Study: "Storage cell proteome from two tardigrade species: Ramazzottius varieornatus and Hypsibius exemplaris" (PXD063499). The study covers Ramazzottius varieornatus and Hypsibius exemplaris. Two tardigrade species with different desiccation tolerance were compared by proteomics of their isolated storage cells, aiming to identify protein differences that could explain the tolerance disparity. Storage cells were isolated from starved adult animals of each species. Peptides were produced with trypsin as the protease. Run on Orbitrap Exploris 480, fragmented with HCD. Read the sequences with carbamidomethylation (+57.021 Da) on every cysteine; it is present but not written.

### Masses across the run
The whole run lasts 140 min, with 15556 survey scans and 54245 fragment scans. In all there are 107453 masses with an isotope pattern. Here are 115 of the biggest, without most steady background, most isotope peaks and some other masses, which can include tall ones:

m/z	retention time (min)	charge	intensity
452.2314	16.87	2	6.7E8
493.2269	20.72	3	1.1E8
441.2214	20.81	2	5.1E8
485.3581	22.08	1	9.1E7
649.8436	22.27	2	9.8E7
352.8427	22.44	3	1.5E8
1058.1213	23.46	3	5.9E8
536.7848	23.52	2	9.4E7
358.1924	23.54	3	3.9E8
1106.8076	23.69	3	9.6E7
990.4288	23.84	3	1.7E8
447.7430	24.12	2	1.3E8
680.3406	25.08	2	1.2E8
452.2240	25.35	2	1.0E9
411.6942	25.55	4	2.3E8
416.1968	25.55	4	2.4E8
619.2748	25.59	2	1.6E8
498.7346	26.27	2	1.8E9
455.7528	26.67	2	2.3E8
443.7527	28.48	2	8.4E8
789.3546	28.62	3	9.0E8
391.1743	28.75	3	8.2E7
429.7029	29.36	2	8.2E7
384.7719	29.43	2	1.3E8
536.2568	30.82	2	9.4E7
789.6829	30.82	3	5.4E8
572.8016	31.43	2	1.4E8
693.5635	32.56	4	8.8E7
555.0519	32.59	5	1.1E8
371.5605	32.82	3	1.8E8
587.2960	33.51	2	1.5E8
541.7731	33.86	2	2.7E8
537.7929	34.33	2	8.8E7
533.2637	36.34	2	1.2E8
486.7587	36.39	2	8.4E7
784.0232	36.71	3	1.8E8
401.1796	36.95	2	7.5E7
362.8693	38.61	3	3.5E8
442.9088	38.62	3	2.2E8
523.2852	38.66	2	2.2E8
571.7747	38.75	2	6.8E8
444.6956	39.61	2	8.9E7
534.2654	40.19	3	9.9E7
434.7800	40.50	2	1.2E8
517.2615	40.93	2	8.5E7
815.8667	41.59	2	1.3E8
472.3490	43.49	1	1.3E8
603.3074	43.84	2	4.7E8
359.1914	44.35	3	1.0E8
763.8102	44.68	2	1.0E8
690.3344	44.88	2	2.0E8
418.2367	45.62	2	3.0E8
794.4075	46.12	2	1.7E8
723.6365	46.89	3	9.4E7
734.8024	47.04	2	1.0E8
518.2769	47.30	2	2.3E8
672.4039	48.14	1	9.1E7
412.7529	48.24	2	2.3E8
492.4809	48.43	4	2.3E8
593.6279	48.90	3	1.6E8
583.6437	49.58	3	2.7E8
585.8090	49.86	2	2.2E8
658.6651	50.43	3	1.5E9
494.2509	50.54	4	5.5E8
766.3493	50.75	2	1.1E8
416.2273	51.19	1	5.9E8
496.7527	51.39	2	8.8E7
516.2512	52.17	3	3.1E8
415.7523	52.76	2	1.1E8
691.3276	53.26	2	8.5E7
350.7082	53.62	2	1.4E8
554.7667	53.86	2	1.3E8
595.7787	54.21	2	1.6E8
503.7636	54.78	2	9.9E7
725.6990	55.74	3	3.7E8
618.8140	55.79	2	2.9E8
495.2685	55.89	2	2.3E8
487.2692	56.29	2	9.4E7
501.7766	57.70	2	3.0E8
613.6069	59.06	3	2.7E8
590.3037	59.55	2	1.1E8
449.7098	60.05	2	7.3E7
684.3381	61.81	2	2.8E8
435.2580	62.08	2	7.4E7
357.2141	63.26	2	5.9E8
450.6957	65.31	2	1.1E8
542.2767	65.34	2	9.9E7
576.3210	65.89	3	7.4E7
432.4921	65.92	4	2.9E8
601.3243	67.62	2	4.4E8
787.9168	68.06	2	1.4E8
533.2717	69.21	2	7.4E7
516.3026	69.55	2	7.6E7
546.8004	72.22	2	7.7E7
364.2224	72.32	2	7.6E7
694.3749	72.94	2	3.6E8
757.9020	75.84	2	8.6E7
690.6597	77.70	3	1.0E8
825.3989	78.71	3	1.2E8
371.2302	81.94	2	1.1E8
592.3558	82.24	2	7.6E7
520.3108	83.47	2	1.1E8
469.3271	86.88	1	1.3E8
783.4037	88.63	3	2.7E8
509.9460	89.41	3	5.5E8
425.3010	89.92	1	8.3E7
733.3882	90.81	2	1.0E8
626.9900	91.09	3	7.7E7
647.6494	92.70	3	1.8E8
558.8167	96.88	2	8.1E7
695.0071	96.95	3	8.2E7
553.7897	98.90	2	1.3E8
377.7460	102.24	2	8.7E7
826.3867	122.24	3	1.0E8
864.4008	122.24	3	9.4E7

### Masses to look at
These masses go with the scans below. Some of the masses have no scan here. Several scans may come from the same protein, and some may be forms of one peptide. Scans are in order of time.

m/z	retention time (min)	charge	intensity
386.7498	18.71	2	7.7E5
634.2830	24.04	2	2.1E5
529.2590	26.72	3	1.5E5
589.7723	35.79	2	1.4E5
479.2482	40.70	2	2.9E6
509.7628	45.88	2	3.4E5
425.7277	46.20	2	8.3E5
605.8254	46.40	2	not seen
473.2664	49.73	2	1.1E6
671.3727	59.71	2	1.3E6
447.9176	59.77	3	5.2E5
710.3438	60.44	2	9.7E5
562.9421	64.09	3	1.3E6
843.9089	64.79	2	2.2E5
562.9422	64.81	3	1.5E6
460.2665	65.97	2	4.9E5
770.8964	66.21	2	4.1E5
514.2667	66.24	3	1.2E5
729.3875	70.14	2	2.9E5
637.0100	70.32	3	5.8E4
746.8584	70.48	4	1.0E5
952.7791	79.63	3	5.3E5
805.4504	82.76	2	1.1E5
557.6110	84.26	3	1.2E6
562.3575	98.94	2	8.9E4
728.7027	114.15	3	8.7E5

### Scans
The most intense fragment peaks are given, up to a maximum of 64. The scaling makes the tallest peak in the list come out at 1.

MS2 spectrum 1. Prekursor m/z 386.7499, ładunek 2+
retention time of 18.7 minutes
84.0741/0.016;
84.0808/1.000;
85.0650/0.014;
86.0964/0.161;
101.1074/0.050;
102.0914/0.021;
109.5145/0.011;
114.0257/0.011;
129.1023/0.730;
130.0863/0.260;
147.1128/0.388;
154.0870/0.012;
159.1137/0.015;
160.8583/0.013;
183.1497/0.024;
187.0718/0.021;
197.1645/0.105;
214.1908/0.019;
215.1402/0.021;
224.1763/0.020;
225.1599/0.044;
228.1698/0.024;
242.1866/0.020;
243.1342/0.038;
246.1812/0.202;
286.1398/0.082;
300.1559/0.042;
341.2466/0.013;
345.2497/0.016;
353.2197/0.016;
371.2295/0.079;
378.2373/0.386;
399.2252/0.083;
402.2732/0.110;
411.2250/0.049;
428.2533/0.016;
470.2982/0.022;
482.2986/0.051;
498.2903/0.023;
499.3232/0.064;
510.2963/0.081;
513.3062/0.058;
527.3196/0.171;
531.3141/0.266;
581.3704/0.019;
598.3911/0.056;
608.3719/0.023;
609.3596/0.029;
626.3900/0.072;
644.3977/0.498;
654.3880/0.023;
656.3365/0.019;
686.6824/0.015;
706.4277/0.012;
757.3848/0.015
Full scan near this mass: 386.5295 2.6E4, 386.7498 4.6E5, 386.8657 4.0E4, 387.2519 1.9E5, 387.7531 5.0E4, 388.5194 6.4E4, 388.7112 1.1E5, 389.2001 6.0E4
Top candidate: KLEGVVK 0.99
Source protein: Large ribosomal subunit protein uL11 (RvY_02609-1, A0A1D1UP18)
Fragment assignments:
y1: 147.1128
y2: 246.1812
y3: 345.2497
y4: 402.2732
y5: 531.3141
y6: 644.3977
b2: 242.1866
b3: 371.2295
b4: 428.2533
b5: 527.3196
b6: 626.3900
y1-H2O: 129.1023
y1-NH3: 130.0863
y2-H2O: 228.1698
y5-H2O: 513.3062
b2-H2O: 224.1763
b2-NH3: 225.1599
b3-H2O: 353.2197
b4-NH3: 411.2250
b5-NH3: 510.2963
b6-H2O: 608.3719
b6-NH3: 609.3596
a1: 101.1074
a2: 214.1908
a5: 499.3232
a6: 598.3911
p-NH3^2+: 378.2373
int EG: 187.0718
int LE-CO: 215.1402
int LE: 243.1342
int EGV: 286.1398
int LEG: 300.1559
int LEGV: 399.2252
immonium K-NH3: 84.0808
immonium L/I: 86.0964

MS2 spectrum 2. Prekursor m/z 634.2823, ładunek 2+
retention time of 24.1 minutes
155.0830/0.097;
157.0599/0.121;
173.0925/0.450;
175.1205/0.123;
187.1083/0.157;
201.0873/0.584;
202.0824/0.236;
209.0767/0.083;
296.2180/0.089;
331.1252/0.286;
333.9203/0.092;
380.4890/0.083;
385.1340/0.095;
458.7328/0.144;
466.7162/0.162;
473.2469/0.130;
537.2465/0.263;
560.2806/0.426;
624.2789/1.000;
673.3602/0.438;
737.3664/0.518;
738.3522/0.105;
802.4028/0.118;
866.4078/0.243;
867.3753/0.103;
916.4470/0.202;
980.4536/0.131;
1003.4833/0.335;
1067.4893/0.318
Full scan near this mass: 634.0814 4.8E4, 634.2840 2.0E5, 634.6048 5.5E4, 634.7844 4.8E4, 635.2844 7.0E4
Top candidate: AESNELSSQM(+15.99)R 0.99
Source protein: K Homology domain-containing protein (RvY_13878-1, A0A1D1VUL2)
Fragment assignments:
y1: 175.1205
y4: 537.2465
y5: 624.2789
y6: 737.3664
y7: 866.4078
y8: 980.4536
y9: 1067.4893
b2: 201.0873
y4-CH4SO: 473.2469
y5-CH4SO: 560.2806
y9-CH4SO: 1003.4833
b4-NH3: 385.1340
a2: 173.0925
int SN: 202.0824
int ESN: 331.1252

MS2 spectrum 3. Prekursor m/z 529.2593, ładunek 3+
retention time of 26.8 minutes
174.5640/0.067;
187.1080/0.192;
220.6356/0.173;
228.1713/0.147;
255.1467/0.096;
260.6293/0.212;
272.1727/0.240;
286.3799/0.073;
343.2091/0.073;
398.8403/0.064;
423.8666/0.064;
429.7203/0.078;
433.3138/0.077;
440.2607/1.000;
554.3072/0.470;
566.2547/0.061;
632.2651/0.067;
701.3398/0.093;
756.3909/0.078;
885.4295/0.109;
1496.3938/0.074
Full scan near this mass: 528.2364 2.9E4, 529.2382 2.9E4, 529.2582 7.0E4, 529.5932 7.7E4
Top candidate: VKVEGENEM(+15.99)NPAPR 0.99
Source protein: K Homology domain-containing protein (RvY_13878-1, A0A1D1VUL2)
Fragment assignments:
y2: 272.1727
y3: 343.2091
y4: 440.2607
y4^2+: 220.6356
y5: 554.3072
y6: 701.3398
b2: 228.1713
b7: 756.3909
b8: 885.4295
y2-NH3: 255.1467

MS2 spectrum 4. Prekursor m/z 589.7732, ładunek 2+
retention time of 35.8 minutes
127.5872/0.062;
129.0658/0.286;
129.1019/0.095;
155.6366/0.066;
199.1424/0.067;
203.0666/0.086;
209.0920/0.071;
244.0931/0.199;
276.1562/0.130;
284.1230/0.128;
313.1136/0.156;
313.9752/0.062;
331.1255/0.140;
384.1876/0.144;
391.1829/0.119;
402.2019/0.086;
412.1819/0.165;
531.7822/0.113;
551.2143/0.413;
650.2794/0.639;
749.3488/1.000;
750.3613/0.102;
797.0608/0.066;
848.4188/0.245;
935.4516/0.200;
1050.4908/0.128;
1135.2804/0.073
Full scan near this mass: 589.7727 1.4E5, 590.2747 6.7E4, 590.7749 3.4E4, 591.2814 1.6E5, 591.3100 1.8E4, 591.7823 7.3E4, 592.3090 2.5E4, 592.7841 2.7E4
Top candidate: GADSVVVCDEK 0.99
Source protein: Adenosine kinase (RvY_09442-1, A0A1D1VH95)
Fragment assignments:
y2: 276.1562
y3: 391.1829
y4: 551.2143
y5: 650.2794
y6: 749.3488
y7: 848.4188
y8: 935.4516
b2: 129.0658
b3: 244.0931
b4: 331.1255
y1-H2O: 129.1019
b4-H2O: 313.1136
b5-H2O: 412.1819
int VV: 199.1424
int DS: 203.0666

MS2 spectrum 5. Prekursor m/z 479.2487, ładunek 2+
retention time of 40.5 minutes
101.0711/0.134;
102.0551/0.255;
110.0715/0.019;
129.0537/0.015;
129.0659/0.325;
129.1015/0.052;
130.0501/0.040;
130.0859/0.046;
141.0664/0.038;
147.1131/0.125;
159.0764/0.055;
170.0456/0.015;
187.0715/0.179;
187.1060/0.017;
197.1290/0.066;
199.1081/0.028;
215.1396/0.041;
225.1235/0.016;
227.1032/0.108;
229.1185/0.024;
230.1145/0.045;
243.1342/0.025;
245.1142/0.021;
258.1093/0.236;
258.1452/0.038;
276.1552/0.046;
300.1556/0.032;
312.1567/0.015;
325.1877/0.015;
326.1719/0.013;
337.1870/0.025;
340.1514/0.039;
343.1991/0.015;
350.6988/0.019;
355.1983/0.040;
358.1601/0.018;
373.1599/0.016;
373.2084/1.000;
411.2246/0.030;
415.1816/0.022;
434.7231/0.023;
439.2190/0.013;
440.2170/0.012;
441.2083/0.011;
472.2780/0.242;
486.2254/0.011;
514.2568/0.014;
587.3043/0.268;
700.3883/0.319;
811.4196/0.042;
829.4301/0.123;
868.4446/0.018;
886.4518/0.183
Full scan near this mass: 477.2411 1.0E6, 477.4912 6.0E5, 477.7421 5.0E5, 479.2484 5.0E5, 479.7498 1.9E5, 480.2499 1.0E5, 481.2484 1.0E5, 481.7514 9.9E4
Top candidate: AGELDVPEK 0.99
Source protein: Large ribosomal subunit protein uL11 (RvY_02609-1, A0A1D1UP18)
Fragment assignments:
y1: 147.1131
y2: 276.1552
y3: 373.2084
y4: 472.2780
y5: 587.3043
y6: 700.3883
y6^2+: 350.6988
y7: 829.4301
y8: 886.4518
b2: 129.0659
b3: 258.1093
b5: 486.2254
y1-H2O: 129.1015
y1-NH3: 130.0859
y2-H2O: 258.1452
y3-H2O: 355.1983
y7-H2O: 811.4196
y8-H2O: 868.4446
y8-H2O^2+: 434.7231
a2: 101.0711
a3: 230.1145
int GE-CO: 159.0764
int GE: 187.0715
int VP: 197.1290
int PE-CO: 199.1081
int EL-CO: 215.1396
int EL-H2O: 225.1235
int PE: 227.1032
int LD: 229.1185
int EL: 243.1342
int GEL: 300.1556
int DVP: 312.1567
int VPE: 326.1719
int ELD-H2O: 340.1514
int ELD: 358.1601
int GELD: 415.1816
immonium E: 102.0551

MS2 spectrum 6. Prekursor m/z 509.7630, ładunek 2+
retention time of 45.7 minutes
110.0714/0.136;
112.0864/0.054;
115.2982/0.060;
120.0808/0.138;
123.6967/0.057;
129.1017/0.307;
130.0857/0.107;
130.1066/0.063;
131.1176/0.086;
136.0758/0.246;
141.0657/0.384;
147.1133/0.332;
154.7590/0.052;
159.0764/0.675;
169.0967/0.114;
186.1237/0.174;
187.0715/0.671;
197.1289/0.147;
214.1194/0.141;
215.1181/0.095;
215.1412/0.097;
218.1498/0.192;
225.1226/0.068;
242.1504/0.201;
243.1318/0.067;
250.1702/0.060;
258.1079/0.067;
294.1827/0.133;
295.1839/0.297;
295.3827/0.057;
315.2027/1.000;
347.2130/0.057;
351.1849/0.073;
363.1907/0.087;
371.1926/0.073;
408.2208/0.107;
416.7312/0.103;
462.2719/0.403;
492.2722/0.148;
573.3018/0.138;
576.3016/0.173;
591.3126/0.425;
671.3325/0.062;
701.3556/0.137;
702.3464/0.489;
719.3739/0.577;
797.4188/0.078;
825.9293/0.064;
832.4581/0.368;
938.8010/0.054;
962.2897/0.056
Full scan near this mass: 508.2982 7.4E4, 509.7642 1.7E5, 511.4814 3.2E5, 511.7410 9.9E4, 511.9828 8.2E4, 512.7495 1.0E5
Top candidate: GEIQEFPAK 0.99
Source protein: Adenosine kinase (RvY_09442-1, A0A1D1VH95)
Fragment assignments:
y1: 147.1133
y2: 218.1498
y3: 315.2027
y4: 462.2719
y5: 591.3126
y6: 719.3739
y7: 832.4581
y7^2+: 416.7312
b2: 187.0715
y1-H2O: 129.1017
y1-NH3: 130.0857
y5-H2O: 573.3018
y6-H2O: 701.3556
y6-NH3: 702.3464
y6-H2O^2+: 351.1849
y7-NH3^2+: 408.2208
a2: 159.0764
int PA: 169.0967
int EI-CO: 215.1412
int EI-H2O: 225.1226
int IQ: 242.1504
int EI: 243.1318
int QE: 258.1079
int EIQ: 371.1926
immonium F: 120.0808
y1-H2O M+1: 130.1066

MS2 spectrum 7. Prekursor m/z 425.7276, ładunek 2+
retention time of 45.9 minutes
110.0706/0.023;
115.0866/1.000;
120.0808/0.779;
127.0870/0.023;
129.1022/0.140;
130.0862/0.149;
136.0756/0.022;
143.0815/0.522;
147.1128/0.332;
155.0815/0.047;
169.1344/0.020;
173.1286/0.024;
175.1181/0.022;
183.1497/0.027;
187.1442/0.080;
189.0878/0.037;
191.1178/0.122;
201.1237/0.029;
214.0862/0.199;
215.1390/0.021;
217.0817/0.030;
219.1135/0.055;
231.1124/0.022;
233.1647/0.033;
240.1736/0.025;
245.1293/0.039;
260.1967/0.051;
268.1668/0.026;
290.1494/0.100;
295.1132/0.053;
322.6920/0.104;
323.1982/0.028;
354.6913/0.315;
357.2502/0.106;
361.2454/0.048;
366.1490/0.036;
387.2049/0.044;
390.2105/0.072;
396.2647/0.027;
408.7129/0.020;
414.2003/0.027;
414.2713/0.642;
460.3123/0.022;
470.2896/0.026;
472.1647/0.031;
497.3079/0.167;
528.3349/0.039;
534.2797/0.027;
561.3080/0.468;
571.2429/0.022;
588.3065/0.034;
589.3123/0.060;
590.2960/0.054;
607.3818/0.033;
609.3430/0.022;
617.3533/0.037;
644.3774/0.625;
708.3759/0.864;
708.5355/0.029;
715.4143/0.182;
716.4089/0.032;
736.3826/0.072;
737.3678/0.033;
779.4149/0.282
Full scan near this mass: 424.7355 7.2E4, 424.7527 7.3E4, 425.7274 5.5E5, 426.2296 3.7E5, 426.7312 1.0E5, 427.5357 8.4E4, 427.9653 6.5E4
Top candidate: AAFM(+15.99)GPLK 0.99
Source protein: Ribosomal protein L3 (RvY_15163-1, A0A1D1VVK4)
Fragment assignments:
y1: 147.1128
y2: 260.1967
y3: 357.2502
y4: 414.2713
y5: 561.3080
y6: 708.3759
y6^2+: 354.6913
y7: 779.4149
y7^2+: 390.2105
b2: 143.0815
b3: 290.1494
y1-H2O: 129.1022
y1-NH3: 130.0862
y5-CH4SO: 497.3079
y6-CH4SO: 644.3774
y6-CH4SO^2+: 322.6920
y7-CH4SO: 715.4143
a2: 115.0866
int GP-CO: 127.0870
int GP: 155.0815
int AF-CO: 191.1178
int AF: 219.1135
int GPL: 268.1668
int FM(+15.99): 295.1132
int AFM(+15.99): 366.1490
immonium F: 120.0808

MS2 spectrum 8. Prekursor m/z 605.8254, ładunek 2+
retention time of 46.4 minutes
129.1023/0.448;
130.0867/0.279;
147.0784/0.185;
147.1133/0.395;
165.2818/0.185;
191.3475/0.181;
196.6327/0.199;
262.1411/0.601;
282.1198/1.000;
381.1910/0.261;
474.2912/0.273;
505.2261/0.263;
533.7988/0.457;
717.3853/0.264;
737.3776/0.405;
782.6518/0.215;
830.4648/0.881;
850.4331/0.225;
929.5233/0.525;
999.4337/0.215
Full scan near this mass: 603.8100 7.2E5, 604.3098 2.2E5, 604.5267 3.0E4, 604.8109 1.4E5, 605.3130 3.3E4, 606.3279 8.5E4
Top candidate: SGHVIQDIVDK 0.99
Source protein: K Homology domain-containing protein (RvY_13878-1, A0A1D1VUL2)
Fragment assignments:
y1: 147.1133
y2: 262.1411
y4: 474.2912
y6: 717.3853
y7: 830.4648
y8: 929.5233
y9^2+: 533.7988
b3: 282.1198
b4: 381.1910
b8: 850.4331
y1-H2O: 129.1023
y1-NH3: 130.0867

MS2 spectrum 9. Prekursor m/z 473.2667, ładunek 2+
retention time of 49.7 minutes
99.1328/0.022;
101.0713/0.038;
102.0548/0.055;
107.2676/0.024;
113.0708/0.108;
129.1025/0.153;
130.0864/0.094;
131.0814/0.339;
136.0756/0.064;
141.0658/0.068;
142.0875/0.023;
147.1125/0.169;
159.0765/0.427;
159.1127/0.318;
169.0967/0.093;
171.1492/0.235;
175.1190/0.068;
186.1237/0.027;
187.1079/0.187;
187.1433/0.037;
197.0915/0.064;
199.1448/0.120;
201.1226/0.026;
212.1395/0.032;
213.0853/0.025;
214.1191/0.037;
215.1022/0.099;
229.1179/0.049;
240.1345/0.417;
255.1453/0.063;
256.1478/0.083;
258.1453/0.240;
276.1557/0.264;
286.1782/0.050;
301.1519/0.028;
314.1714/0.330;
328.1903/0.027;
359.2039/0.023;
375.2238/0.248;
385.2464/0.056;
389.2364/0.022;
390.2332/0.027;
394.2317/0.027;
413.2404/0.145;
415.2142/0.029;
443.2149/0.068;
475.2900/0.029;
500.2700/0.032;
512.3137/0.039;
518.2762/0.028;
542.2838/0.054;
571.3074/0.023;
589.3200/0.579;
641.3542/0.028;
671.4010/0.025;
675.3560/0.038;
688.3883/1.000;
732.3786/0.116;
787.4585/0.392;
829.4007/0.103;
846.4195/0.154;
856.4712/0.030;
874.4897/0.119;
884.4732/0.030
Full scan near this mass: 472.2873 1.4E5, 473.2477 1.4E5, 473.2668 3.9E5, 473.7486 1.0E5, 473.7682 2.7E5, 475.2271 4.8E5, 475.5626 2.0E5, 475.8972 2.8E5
Top candidate: ASVVDVVEK 0.99
Source protein: K Homology domain-containing protein (RvY_13878-1, A0A1D1VUL2)
Fragment assignments:
y1: 147.1125
y2: 276.1557
y3: 375.2238
y5: 589.3200
y6: 688.3883
y7: 787.4585
y7^2+: 394.2317
y8: 874.4897
b2: 159.0765
b3: 258.1453
b6: 571.3074
y1-H2O: 129.1025
y1-NH3: 130.0864
y8-H2O: 856.4712
b2-H2O: 141.0658
b3-H2O: 240.1345
a2: 131.0814
int SV-CO: 159.1127
int SV-H2O: 169.0967
int VV-CO: 171.1492
int SV: 187.1079
int VV: 199.1448
int VE-CO: 201.1226
int VD: 215.1022
int VE: 229.1179
int SVV: 286.1782
int VVD: 314.1714
int VVDV: 413.2404
int DVVE: 443.2149
immonium E: 102.0548

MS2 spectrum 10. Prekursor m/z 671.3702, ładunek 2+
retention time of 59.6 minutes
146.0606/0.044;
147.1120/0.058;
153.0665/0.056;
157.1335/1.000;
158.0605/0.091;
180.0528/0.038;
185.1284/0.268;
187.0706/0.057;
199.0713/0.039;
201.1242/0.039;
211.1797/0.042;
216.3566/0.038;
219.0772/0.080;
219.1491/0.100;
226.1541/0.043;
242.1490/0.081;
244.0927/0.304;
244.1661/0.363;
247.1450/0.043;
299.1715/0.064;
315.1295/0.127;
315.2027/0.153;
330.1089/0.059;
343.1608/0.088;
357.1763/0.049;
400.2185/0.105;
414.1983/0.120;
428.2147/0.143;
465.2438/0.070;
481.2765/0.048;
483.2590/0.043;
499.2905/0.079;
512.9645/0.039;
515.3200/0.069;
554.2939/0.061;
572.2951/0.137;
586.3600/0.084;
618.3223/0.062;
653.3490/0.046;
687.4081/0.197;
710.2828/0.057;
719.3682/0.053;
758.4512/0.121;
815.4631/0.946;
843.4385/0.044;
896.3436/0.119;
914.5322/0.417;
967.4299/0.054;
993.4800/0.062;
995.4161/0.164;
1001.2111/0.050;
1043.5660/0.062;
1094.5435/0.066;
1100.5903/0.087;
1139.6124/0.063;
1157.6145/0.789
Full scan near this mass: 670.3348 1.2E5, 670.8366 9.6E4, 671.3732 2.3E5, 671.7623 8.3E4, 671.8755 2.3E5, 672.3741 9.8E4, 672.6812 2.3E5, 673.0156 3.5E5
Top candidate: AIGGEVGATASLAPK 0.99
Source protein: Large ribosomal subunit protein uL11 (RvY_02609-1, A0A1D1UP18)
Fragment assignments:
y1: 147.1120
y2: 244.1661
y3: 315.2027
y5: 515.3200
y6: 586.3600
y7: 687.4081
y8: 758.4512
y9: 815.4631
y10: 914.5322
y11: 1043.5660
y12: 1100.5903
y13: 1157.6145
b2: 185.1284
b3: 242.1490
b4: 299.1715
b5: 428.2147
y2-H2O: 226.1541
y13-H2O: 1139.6124
a2: 157.1335
a5: 400.2185
int GE: 187.0706
int SL: 201.1242
int GGE: 244.0927
int GGEV: 343.1608
int IGGE: 357.1763

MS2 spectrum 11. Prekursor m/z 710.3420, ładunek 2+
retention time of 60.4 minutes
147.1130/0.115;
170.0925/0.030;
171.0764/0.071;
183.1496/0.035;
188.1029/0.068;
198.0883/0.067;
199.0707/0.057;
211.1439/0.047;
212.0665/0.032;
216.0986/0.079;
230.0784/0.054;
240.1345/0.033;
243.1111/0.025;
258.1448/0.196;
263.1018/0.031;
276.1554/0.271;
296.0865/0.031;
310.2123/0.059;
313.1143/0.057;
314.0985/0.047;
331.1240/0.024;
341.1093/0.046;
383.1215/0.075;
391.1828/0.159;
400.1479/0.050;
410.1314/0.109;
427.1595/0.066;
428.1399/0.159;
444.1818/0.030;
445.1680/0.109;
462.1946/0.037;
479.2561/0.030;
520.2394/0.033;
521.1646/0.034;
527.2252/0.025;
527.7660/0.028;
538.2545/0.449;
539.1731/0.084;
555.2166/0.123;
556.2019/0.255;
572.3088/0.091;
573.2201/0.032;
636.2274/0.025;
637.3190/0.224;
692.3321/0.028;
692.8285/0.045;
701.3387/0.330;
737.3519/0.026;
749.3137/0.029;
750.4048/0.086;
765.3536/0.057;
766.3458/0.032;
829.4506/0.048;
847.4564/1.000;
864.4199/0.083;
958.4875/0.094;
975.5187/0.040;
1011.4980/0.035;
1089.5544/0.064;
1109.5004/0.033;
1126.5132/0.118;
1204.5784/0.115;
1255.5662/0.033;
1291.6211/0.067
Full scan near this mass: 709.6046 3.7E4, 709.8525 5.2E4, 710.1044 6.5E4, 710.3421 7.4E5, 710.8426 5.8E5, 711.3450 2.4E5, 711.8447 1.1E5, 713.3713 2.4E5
Top candidate: QSDNQPLVFDEK 0.99
Source protein: K Homology domain-containing protein (RvY_13878-1, A0A1D1VUL2)
Fragment assignments:
y1: 147.1130
y2: 276.1554
y3: 391.1828
y4: 538.2545
y5: 637.3190
y6: 750.4048
y7: 847.4564
y8: 975.5187
y9: 1089.5544
y10: 1204.5784
y11: 1291.6211
b2: 216.0986
b3: 331.1240
b4: 445.1680
b5: 573.2201
y2-H2O: 258.1448
y4-H2O: 520.2394
y7-H2O: 829.4506
y8-NH3: 958.4875
y8-H2O^2+: 479.2561
b2-H2O: 198.0883
b2-NH3: 199.0707
b3-H2O: 313.1143
b3-NH3: 314.0985
b4-H2O: 427.1595
b4-NH3: 428.1399
b5-H2O: 555.2166
b5-NH3: 556.2019
b7-H2O: 765.3536
b7-NH3: 766.3458
b8-H2O: 864.4199
b9-H2O: 1011.4980
b10-H2O: 1126.5132
b11-H2O: 1255.5662
a2: 188.1029
p-H2O^2+: 701.3387
int PL-CO: 183.1496
int PL: 211.1439
int DN: 230.0784
int NQ: 243.1111
int FD: 263.1018
int PLV: 310.2123
int PLVFD: 572.3088

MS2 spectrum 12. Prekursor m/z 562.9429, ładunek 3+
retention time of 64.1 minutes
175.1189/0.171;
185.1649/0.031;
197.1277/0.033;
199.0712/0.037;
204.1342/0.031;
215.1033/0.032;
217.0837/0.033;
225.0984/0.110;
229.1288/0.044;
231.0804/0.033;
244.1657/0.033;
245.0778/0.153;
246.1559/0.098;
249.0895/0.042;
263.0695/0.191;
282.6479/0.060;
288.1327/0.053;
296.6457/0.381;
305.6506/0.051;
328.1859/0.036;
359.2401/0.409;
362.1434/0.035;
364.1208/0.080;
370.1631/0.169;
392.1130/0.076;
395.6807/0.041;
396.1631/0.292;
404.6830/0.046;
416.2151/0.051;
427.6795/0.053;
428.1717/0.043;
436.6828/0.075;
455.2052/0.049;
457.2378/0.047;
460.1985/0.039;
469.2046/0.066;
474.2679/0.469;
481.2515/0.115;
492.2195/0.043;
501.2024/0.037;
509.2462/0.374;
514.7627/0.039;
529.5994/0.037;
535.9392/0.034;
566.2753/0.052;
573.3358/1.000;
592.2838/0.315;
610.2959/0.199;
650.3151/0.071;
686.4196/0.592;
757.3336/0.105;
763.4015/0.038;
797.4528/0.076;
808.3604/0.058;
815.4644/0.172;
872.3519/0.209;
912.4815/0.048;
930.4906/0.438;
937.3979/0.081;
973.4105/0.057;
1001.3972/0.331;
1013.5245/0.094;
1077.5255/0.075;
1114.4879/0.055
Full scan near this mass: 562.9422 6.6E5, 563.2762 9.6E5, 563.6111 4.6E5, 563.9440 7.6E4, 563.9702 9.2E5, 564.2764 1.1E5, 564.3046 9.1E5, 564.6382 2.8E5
Top candidate: HSGNLTM(+15.99)DEIVDIAR 0.99
Source protein: Large ribosomal subunit protein uL11 (RvY_02609-1, A0A1D1UP18)
Fragment assignments:
y1: 175.1189
y2: 246.1559
y3: 359.2401
y4: 474.2679
y5: 573.3358
y6: 686.4196
y7: 815.4644
y8: 930.4906
y9: 1077.5255
b2: 225.0984
b4: 396.1631
b5: 509.2462
b6: 610.2959
b6^2+: 305.6506
b7: 757.3336
b8: 872.3519
b8^2+: 436.6828
b9: 1001.3972
b9^2+: 501.2024
b10: 1114.4879
y2-NH3: 229.1288
y4-NH3: 457.2378
y7-H2O: 797.4528
y8-H2O: 912.4815
y9-CH4SO: 1013.5245
b5-NH3: 492.2195
b6-H2O: 592.2838
b6-H2O^2+: 296.6457
b7-H2O^2+: 370.1631
b8-CH4SO: 808.3604
b8-H2O^2+: 427.6795
b8-NH3^2+: 428.1717
b9-CH4SO: 937.3979
a5: 481.2515
a9: 973.4105
int VD: 215.1033
int DE-CO: 217.0837
int TM(+15.99)-H2O: 231.0804
int DE: 245.0778
int TM(+15.99): 249.0895
int M(+15.99)D: 263.0695
int IVD: 328.1859
int M(+15.99)DE: 392.1130

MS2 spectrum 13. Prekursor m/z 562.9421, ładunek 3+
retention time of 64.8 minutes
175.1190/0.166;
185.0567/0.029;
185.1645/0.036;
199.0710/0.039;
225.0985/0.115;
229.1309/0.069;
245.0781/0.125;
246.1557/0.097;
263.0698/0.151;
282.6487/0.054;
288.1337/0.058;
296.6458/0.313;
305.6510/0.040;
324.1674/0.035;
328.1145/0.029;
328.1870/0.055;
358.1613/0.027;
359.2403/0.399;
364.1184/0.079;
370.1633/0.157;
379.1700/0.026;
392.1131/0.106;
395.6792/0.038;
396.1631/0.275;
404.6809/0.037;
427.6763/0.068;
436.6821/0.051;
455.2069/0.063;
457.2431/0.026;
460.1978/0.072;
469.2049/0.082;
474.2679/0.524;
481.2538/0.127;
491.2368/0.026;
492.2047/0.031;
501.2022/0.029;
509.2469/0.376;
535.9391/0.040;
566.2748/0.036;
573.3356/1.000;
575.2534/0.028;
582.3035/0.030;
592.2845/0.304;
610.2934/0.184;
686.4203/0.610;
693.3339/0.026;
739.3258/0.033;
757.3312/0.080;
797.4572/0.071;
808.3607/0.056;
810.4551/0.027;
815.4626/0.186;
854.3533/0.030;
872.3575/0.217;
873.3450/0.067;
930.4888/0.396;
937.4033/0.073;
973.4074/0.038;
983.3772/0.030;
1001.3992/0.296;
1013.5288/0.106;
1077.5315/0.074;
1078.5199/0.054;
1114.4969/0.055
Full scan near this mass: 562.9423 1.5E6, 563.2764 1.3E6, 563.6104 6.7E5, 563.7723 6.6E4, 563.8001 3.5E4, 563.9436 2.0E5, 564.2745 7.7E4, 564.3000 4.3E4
Same precursor as scan 12. The peaks in common include that scan's y2, y3, y4, y5, y6, y7, y8 and y9.
Top candidate: HSGNLTM(+15.99)DEIVDIAR 0.99
Source protein: Large ribosomal subunit protein uL11 (RvY_02609-1, A0A1D1UP18)
Fragment assignments:
y1: 175.1190
y2: 246.1557
y3: 359.2403
y4: 474.2679
y5: 573.3356
y6: 686.4203
y7: 815.4626
y8: 930.4888
y9: 1077.5315
b2: 225.0985
b4: 396.1631
b5: 509.2469
b6: 610.2934
b6^2+: 305.6510
b7: 757.3312
b7^2+: 379.1700
b8: 872.3575
b8^2+: 436.6821
b9: 1001.3992
b9^2+: 501.2022
y2-NH3: 229.1309
y4-NH3: 457.2431
y7-H2O: 797.4572
y9-CH4SO: 1013.5288
b5-H2O: 491.2368
b6-H2O: 592.2845
b6-H2O^2+: 296.6458
b7-CH4SO: 693.3339
b7-H2O: 739.3258
b7-H2O^2+: 370.1633
b8-CH4SO: 808.3607
b8-H2O: 854.3533
b8-H2O^2+: 427.6763
b9-CH4SO: 937.4033
a5: 481.2538
a6: 582.3035
a9: 973.4074
int DE: 245.0781
int M(+15.99)D: 263.0698
int IVD: 328.1870
int DEI: 358.1613
int TM(+15.99)D: 364.1184
int M(+15.99)DE: 392.1131

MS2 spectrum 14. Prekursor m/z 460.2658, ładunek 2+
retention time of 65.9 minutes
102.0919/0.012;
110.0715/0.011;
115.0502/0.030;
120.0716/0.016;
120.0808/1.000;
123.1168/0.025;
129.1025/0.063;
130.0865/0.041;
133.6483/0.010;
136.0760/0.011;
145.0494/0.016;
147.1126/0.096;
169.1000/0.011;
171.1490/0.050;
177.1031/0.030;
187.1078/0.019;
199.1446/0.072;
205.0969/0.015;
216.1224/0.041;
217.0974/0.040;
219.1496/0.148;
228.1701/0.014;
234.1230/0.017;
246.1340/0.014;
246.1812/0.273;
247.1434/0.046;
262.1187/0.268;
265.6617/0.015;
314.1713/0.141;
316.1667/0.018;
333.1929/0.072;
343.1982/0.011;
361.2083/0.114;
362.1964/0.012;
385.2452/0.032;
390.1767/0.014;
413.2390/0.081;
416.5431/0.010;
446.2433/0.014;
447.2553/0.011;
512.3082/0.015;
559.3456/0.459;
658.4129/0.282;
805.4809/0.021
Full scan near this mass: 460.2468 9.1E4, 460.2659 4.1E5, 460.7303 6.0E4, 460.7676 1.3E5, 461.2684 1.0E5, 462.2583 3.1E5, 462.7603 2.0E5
Top candidate: GGFVVVDVK 0.95
Source protein: K Homology domain-containing protein (RvY_13878-1, A0A1D1VUL2)
Fragment assignments:
y1: 147.1126
y2: 246.1812
y3: 361.2083
y5: 559.3456
y6: 658.4129
y7: 805.4809
b2: 115.0502
b3: 262.1187
y1-H2O: 129.1025
y1-NH3: 130.0865
y2-H2O: 228.1701
y3-H2O: 343.1982
a3: 234.1230
int VV-CO: 171.1490
int GF-CO: 177.1031
int VV: 199.1446
int GF: 205.0969
int FV-CO: 219.1496
int FV: 247.1434
int VVD: 314.1713
int VVVD: 413.2390
immonium F: 120.0808

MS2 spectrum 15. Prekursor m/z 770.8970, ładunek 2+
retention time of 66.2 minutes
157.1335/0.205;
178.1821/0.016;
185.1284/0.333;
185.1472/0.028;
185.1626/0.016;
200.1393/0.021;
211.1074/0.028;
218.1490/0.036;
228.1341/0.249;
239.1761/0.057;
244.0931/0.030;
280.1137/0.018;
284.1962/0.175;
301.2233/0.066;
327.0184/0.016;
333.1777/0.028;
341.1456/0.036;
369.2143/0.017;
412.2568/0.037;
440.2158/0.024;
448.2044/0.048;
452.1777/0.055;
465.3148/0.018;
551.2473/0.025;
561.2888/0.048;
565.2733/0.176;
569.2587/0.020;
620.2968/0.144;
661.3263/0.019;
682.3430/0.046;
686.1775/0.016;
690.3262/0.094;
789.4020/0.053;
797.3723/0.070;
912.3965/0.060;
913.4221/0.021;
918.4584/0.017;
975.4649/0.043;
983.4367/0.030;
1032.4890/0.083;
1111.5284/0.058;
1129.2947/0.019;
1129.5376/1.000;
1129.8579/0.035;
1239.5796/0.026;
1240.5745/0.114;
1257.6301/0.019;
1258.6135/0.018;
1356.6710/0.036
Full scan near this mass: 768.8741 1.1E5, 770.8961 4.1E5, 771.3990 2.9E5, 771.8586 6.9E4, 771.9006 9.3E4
Top candidate: ALVQPGGEVELDDAK 0.99
Source protein: K Homology domain-containing protein (RvY_13878-1, A0A1D1VUL2)
Fragment assignments:
y2: 218.1490
y3: 333.1777
y4: 448.2044
y5: 561.2888
y6: 690.3262
y7: 789.4020
y9: 975.4649
y10: 1032.4890
y11: 1129.5376
y11^2+: 565.2733
y13: 1356.6710
b2: 185.1284
b3: 284.1962
b4: 412.2568
y2-H2O: 200.1393
y11-H2O: 1111.5284
y12-H2O: 1239.5796
y12-NH3: 1240.5745
y12-H2O^2+: 620.2968
a2: 157.1335
int VQ: 228.1341
int GGE: 244.0931
int PGGE: 341.1456
int PGGEV: 440.2158
int PGGEVE: 569.2587

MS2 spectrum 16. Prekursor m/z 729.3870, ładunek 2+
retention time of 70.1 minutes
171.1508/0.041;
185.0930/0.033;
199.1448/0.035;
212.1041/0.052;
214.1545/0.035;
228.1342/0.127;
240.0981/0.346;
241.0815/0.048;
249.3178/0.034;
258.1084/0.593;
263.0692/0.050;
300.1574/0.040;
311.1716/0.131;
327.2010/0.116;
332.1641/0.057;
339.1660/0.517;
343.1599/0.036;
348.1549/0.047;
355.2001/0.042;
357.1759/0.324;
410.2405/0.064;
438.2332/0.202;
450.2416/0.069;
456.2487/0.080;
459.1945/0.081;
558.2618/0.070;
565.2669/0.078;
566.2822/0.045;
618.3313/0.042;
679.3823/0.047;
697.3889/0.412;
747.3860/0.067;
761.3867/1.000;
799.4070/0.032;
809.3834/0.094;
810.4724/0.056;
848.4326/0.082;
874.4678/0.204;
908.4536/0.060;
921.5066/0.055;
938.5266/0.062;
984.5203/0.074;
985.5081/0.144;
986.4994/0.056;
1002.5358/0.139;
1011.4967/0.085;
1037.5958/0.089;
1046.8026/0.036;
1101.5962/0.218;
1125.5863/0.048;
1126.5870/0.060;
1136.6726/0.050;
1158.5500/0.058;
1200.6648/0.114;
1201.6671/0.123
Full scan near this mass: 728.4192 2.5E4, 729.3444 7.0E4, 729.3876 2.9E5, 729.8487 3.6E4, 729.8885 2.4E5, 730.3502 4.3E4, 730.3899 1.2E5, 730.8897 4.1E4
Top candidate: EQVVQIPVDM(+15.99)VGK 0.99
Source protein: K Homology domain-containing protein (RvY_13878-1, A0A1D1VUL2)
Fragment assignments:
y4: 450.2416
y5: 565.2669
y7: 761.3867
y8: 874.4678
y9: 1002.5358
y10: 1101.5962
y11: 1200.6648
b2: 258.1084
b3: 357.1759
b4: 456.2487
b6: 697.3889
y8-CH4SO: 810.4724
y9-CH4SO: 938.5266
y9-H2O: 984.5203
y9-NH3: 985.5081
y10-CH4SO: 1037.5958
y11-CH4SO: 1136.6726
b2-H2O: 240.0981
b2-NH3: 241.0815
b3-H2O: 339.1660
b4-H2O: 438.2332
b6-H2O: 679.3823
int VV-CO: 171.1508
int VV: 199.1448
int QV: 228.1342
int DM(+15.99): 263.0692
int QVV: 327.2010
int PVDM(+15.99): 459.1945
int PVDM(+15.99)V: 558.2618
y11 M+1: 1201.6671

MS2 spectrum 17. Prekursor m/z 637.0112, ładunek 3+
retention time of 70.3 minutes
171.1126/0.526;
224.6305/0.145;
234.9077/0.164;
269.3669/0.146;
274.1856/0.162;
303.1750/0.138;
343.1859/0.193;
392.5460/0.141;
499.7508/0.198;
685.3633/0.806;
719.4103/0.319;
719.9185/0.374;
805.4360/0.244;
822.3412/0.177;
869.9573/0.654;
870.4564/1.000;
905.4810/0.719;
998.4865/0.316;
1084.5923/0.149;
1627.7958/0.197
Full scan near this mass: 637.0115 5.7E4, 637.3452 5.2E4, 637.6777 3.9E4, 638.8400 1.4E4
Top candidate: VAEGDLRQEILPNAEVR 0.90
Source protein: K Homology domain-containing protein (RvY_13878-1, A0A1D1VUL2)
Fragment assignments:
y2: 274.1856
y6: 685.3633
y6^2+: 343.1859
y12^2+: 719.4103
y14^2+: 805.4360
y15^2+: 869.9573
y16^2+: 905.4810
b2: 171.1126
b9: 998.4865
b9^2+: 499.7508
y12^2+ M+1: 719.9185
y15^2+ M+1: 870.4564

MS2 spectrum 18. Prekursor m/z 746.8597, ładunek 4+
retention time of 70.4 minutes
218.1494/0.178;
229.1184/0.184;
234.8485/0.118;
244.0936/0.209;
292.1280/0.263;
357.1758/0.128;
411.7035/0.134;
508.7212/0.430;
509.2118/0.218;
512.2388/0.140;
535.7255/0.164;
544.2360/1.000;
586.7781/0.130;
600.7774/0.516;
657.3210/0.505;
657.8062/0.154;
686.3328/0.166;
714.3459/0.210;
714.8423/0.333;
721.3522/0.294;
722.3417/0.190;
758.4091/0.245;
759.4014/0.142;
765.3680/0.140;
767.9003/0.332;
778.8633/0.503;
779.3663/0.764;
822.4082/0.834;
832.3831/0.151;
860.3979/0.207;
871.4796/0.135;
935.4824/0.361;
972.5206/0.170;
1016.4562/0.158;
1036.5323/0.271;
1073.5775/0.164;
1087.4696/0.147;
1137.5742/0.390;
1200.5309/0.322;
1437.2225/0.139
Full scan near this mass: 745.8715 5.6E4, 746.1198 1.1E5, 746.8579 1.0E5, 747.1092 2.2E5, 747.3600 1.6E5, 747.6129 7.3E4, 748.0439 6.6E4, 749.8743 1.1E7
Top candidate: KYHM(+15.99)NPNDAILGGEYQTTLTQDM(+15.99)LAK 0.99
Source protein: Adenosine kinase (RvY_09442-1, A0A1D1VH95)
Fragment assignments:
y2: 218.1494
y6: 721.3522
y7: 822.4082
y7^2+: 411.7035
y8: 935.4824
y9: 1036.5323
y10: 1137.5742
y12^2+: 714.8423
y13^2+: 779.3663
b8^2+: 508.7212
b9: 1087.4696
b9^2+: 544.2360
b10: 1200.5309
b10^2+: 600.7774
b11^2+: 657.3210
b13^2+: 714.3459
b14^2+: 778.8633
b15^2+: 860.3979
y7-CH4SO: 758.4091
y10-CH4SO: 1073.5775
b9-NH3^2+: 535.7255
b18-H2O^2+: 1016.4562
int QD: 244.0936
int YQ: 292.1280
int LGGE: 357.1758

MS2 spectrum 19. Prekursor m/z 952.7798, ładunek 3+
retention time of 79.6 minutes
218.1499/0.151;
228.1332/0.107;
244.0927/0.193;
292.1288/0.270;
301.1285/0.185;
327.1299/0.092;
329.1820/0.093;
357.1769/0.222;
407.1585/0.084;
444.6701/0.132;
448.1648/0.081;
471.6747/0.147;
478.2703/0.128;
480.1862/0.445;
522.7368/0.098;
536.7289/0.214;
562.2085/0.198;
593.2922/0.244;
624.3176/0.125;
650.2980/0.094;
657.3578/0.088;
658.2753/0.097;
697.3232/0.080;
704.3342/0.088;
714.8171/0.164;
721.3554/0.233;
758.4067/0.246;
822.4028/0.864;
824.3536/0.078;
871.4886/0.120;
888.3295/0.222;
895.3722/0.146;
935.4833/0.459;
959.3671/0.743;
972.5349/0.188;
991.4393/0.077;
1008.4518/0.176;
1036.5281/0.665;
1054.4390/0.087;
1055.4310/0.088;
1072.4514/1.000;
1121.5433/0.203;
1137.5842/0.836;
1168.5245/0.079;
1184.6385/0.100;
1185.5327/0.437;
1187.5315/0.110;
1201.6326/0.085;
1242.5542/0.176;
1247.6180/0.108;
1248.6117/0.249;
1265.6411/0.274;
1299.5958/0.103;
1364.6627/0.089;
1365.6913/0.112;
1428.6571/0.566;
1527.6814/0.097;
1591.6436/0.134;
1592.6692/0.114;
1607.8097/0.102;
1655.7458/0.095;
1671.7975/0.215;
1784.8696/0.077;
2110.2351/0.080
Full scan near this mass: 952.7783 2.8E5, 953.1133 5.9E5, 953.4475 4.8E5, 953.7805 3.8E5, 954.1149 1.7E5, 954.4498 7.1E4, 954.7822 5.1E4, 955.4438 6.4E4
Against scan 18, this peptide measures about 128.09 Da lighter. Shared peaks include that scan's y2, y6, y7, y8, y9 and y10. Shifted by that mass, divided by the ion's charge: scan 18's b8^2+ to 444.6701 (b7^2+ here), b9 to 959.3671 (b8 here), b9^2+ to 480.1862 (b8^2+ here), b10 to 1072.4514 (b9 here), b10^2+ to 536.7289 (b9^2+ here).
Top candidate: YHM(+15.99)NPNDAILGGEYQTTLTQDM(+15.99)LAK 0.99
Source protein: Adenosine kinase (RvY_09442-1, A0A1D1VH95)
Fragment assignments:
y2: 218.1499
y4: 478.2703
y5: 593.2922
y6: 721.3554
y7: 822.4028
y8: 935.4833
y9: 1036.5281
y10: 1137.5842
y11: 1265.6411
y15: 1671.7975
y16: 1784.8696
b2: 301.1285
b3: 448.1648
b4: 562.2085
b7: 888.3295
b7^2+: 444.6701
b8: 959.3671
b8^2+: 480.1862
b9: 1072.4514
b9^2+: 536.7289
b10: 1185.5327
b11: 1242.5542
b12: 1299.5958
b12^2+: 650.2980
b13^2+: 714.8171
y6-CH4SO: 657.3578
y6-NH3: 704.3342
y7-CH4SO: 758.4067
y8-CH4SO: 871.4886
y9-CH4SO: 972.5349
y11-H2O: 1247.6180
y11-NH3: 1248.6117
y11-H2O^2+: 624.3176
b8-CH4SO: 895.3722
b8-NH3^2+: 471.6747
b9-CH4SO: 1008.4518
b9-H2O: 1054.4390
b9-NH3: 1055.4310
b10-CH4SO: 1121.5433
b10-NH3: 1168.5245
b14-CH4SO: 1527.6814
b15-CH4SO: 1655.7458
p^2+: 1428.6571
int LGG: 228.1332
int QD: 244.0927
int YQ: 292.1288
int PND: 327.1299
int LGGE: 357.1769
int GGEY: 407.1585

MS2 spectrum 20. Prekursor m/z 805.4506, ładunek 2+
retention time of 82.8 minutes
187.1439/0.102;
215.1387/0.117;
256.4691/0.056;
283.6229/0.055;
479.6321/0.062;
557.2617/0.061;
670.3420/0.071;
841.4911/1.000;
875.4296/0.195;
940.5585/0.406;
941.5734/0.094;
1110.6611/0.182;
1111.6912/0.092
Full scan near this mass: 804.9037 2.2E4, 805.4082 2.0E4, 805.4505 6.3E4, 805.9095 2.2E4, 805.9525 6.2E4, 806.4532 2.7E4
Top candidate: not identified

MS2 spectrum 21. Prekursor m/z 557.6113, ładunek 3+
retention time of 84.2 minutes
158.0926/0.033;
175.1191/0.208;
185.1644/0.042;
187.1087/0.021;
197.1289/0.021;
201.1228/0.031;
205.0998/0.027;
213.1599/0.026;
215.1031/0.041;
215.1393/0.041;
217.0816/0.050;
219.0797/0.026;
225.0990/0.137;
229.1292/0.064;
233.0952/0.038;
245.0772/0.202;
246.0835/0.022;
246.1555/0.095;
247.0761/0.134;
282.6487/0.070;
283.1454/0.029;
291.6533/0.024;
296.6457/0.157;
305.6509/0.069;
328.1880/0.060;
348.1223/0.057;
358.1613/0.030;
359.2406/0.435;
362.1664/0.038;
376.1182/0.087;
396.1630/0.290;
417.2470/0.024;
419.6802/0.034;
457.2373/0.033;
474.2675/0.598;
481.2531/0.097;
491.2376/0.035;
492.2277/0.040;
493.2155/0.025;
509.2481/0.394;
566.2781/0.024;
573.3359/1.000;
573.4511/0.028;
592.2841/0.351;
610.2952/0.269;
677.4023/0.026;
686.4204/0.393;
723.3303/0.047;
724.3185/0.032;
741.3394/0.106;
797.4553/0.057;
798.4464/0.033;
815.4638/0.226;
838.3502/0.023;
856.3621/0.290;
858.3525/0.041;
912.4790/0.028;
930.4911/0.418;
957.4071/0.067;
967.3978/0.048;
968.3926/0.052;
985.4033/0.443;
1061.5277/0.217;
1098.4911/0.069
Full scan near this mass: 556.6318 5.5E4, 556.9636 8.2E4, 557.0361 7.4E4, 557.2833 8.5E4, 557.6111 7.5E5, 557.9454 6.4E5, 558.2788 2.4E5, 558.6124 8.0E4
Compared with scan 13, this peptide measures about 15.99 Da lighter. Recurring here: that scan's y1, y2, y3, y4, y5, y6, y7 and y8. Shifted by that mass: scan 13's b7 to 741.3394, b8 to 856.3621, b9 to 985.4033, y9 to 1061.5277.
Top candidate: HSGNLTMDEIVDIAR 0.99
Source protein: Large ribosomal subunit protein uL11 (RvY_02609-1, A0A1D1UP18)
Fragment assignments:
y1: 175.1191
y2: 246.1555
y3: 359.2406
y4: 474.2675
y5: 573.3359
y6: 686.4204
y7: 815.4638
y8: 930.4911
y9: 1061.5277
b2: 225.0990
b4: 396.1630
b5: 509.2481
b6: 610.2952
b6^2+: 305.6509
b7: 741.3394
b8: 856.3621
b9: 985.4033
b10: 1098.4911
y1-NH3: 158.0926
y2-NH3: 229.1292
y4-NH3: 457.2373
y7-H2O: 797.4553
y8-H2O: 912.4790
b5-H2O: 491.2376
b6-H2O: 592.2841
b6-H2O^2+: 296.6457
b7-H2O: 723.3303
b7-H2O^2+: 362.1664
b8-H2O: 838.3502
b8-H2O^2+: 419.6802
b9-H2O: 967.3978
a5: 481.2531
a9: 957.4071
int IV-CO: 185.1644
int VD-CO: 187.1087
int LT-H2O: 197.1289
int TM-CO: 205.0998
int IV: 213.1599
int VD: 215.1031
int LT: 215.1393
int DE-CO: 217.0816
int MD-CO: 219.0797
int TM: 233.0952
int DE: 245.0772
int MD: 247.0761
int IVD: 328.1880
int TMD: 348.1223
int DEI: 358.1613
int MDE: 376.1182
b9-H2O M+1: 968.3926

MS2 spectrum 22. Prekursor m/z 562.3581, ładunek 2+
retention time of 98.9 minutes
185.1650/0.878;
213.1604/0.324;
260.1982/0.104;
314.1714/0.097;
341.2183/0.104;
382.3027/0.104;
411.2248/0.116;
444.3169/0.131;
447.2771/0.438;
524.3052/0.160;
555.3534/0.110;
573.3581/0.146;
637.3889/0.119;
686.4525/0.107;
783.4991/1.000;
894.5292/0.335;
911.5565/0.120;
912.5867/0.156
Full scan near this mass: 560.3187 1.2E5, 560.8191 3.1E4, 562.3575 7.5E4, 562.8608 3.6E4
Top candidate: VIQPLEALLK 0.99
Source protein: H/ACA ribonucleoprotein complex subunit 4 (BV898_12459, A0A1W0WDS5, Hypsibius exemplaris)
Fragment assignments:
y2: 260.1982
y4: 444.3169
y5: 573.3581
y6: 686.4525
y7: 783.4991
y8: 911.5565
b2: 213.1604
b3: 341.2183
y5-H2O: 555.3534
y8-NH3: 894.5292
y8-H2O^2+: 447.2771
a2: 185.1650
int LEA: 314.1714
int PLEA: 411.2248
int PLEAL: 524.3052
int PLEALL: 637.3889

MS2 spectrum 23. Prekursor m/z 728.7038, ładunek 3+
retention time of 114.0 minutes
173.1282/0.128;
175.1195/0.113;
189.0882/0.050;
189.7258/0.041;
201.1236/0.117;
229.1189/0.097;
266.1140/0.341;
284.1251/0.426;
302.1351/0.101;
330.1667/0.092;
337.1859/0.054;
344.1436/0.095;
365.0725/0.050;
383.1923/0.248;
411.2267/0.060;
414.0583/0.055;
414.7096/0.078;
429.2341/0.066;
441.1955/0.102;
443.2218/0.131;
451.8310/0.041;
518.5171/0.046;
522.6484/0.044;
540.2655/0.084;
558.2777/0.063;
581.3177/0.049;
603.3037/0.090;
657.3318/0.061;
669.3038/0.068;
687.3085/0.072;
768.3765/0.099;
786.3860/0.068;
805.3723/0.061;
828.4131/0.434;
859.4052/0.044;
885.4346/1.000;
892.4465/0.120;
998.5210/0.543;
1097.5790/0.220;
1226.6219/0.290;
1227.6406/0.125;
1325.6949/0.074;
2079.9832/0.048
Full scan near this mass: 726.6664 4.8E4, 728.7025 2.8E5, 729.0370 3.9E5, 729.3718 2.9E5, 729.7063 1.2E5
Top candidate: (+42.01)-ASTVEDLTVEVIGPQGAYHR 0.99
Source protein: K Homology domain-containing protein (RvY_13878-1, A0A1D1VUL2)
Fragment assignments:
y1: 175.1195
y5: 603.3037
y7: 828.4131
y7^2+: 414.7096
y8: 885.4346
y8^2+: 443.2218
y9: 998.5210
y10: 1097.5790
y11: 1226.6219
y12: 1325.6949
y16^2+: 892.4465
b3: 302.1351
b8: 859.4052
b3-H2O: 284.1251
b4-H2O: 383.1923
int TV-CO: 173.1282
int ST: 189.0882
int TV: 201.1236
int VE: 229.1189
int TVE: 330.1667
int VED: 344.1436
int DLTV: 429.2341

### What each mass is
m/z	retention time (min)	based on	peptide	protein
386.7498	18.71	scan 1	KLEGVVK	Large ribosomal subunit protein uL11 (A0A1D1UP18)
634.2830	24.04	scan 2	AESNELSSQM(+15.99)R	K Homology domain-containing protein (A0A1D1VUL2)
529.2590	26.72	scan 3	VKVEGENEM(+15.99)NPAPR	K Homology domain-containing protein (A0A1D1VUL2)
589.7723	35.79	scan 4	GADSVVVCDEK	Adenosine kinase (A0A1D1VH95)
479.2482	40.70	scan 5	AGELDVPEK	Large ribosomal subunit protein uL11 (A0A1D1UP18)
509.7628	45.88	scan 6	GEIQEFPAK	Adenosine kinase (A0A1D1VH95)
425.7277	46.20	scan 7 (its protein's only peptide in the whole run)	AAFM(+15.99)GPLK	Ribosomal protein L3 (A0A1D1VVK4) (rests on one peptide)
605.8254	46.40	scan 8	SGHVIQDIVDK	K Homology domain-containing protein (A0A1D1VUL2)
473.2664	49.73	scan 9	ASVVDVVEK	K Homology domain-containing protein (A0A1D1VUL2)
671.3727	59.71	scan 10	AIGGEVGATASLAPK	Large ribosomal subunit protein uL11 (A0A1D1UP18)
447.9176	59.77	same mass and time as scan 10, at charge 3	AIGGEVGATASLAPK	Large ribosomal subunit protein uL11 (A0A1D1UP18)
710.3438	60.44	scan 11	QSDNQPLVFDEK	K Homology domain-containing protein (A0A1D1VUL2)
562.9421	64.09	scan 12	HSGNLTM(+15.99)DEIVDIAR	Large ribosomal subunit protein uL11 (A0A1D1UP18)
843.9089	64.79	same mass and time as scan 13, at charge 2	HSGNLTM(+15.99)DEIVDIAR	Large ribosomal subunit protein uL11 (A0A1D1UP18)
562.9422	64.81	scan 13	HSGNLTM(+15.99)DEIVDIAR	Large ribosomal subunit protein uL11 (A0A1D1UP18)
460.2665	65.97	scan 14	GGFVVVDVK	K Homology domain-containing protein (A0A1D1VUL2)
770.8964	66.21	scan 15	ALVQPGGEVELDDAK	K Homology domain-containing protein (A0A1D1VUL2)
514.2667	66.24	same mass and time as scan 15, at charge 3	ALVQPGGEVELDDAK	K Homology domain-containing protein (A0A1D1VUL2)
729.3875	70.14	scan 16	EQVVQIPVDM(+15.99)VGK	K Homology domain-containing protein (A0A1D1VUL2)
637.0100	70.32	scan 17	VAEGDLRQEILPNAEVR	K Homology domain-containing protein (A0A1D1VUL2)
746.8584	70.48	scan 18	KYHM(+15.99)NPNDAILGGEYQTTLTQDM(+15.99)LAK	Adenosine kinase (A0A1D1VH95)
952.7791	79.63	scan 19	YHM(+15.99)NPNDAILGGEYQTTLTQDM(+15.99)LAK	Adenosine kinase (A0A1D1VH95)
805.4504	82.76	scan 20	unknown	-
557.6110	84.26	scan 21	HSGNLTMDEIVDIAR	Large ribosomal subunit protein uL11 (A0A1D1UP18)
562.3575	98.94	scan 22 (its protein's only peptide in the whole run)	VIQPLEALLK	H/ACA ribonucleoprotein complex subunit 4 (A0A1W0WDS5) (rests on one peptide)
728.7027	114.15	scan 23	(+42.01)-ASTVEDLTVEVIGPQGAYHR	K Homology domain-containing protein (A0A1D1VUL2)

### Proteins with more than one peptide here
- Scans 1, 5, 10, 12, 13 and 21: 4 peptides of Large ribosomal subunit protein uL11 (RvY_02609-1, A0A1D1UP18). These scans cover residues 17-31, 100-114, 124-130 and 157-165 of its 165 residues.
- Scans 2, 3, 8, 9, 11, 14, 15, 16, 17 and 23: 10 peptides of K Homology domain-containing protein (RvY_13878-1, A0A1D1VUL2). These scans cover residues 2-30, 93-118, 258-272, 296-308, 313-323, 329-342, 380-390 and 525-536 of its 556 residues.
- Scans 4, 6, 18 and 19: 4 peptides of Adenosine kinase (RvY_09442-1, A0A1D1VH95). These scans cover residues 43-68 and 281-300 of its 366 residues.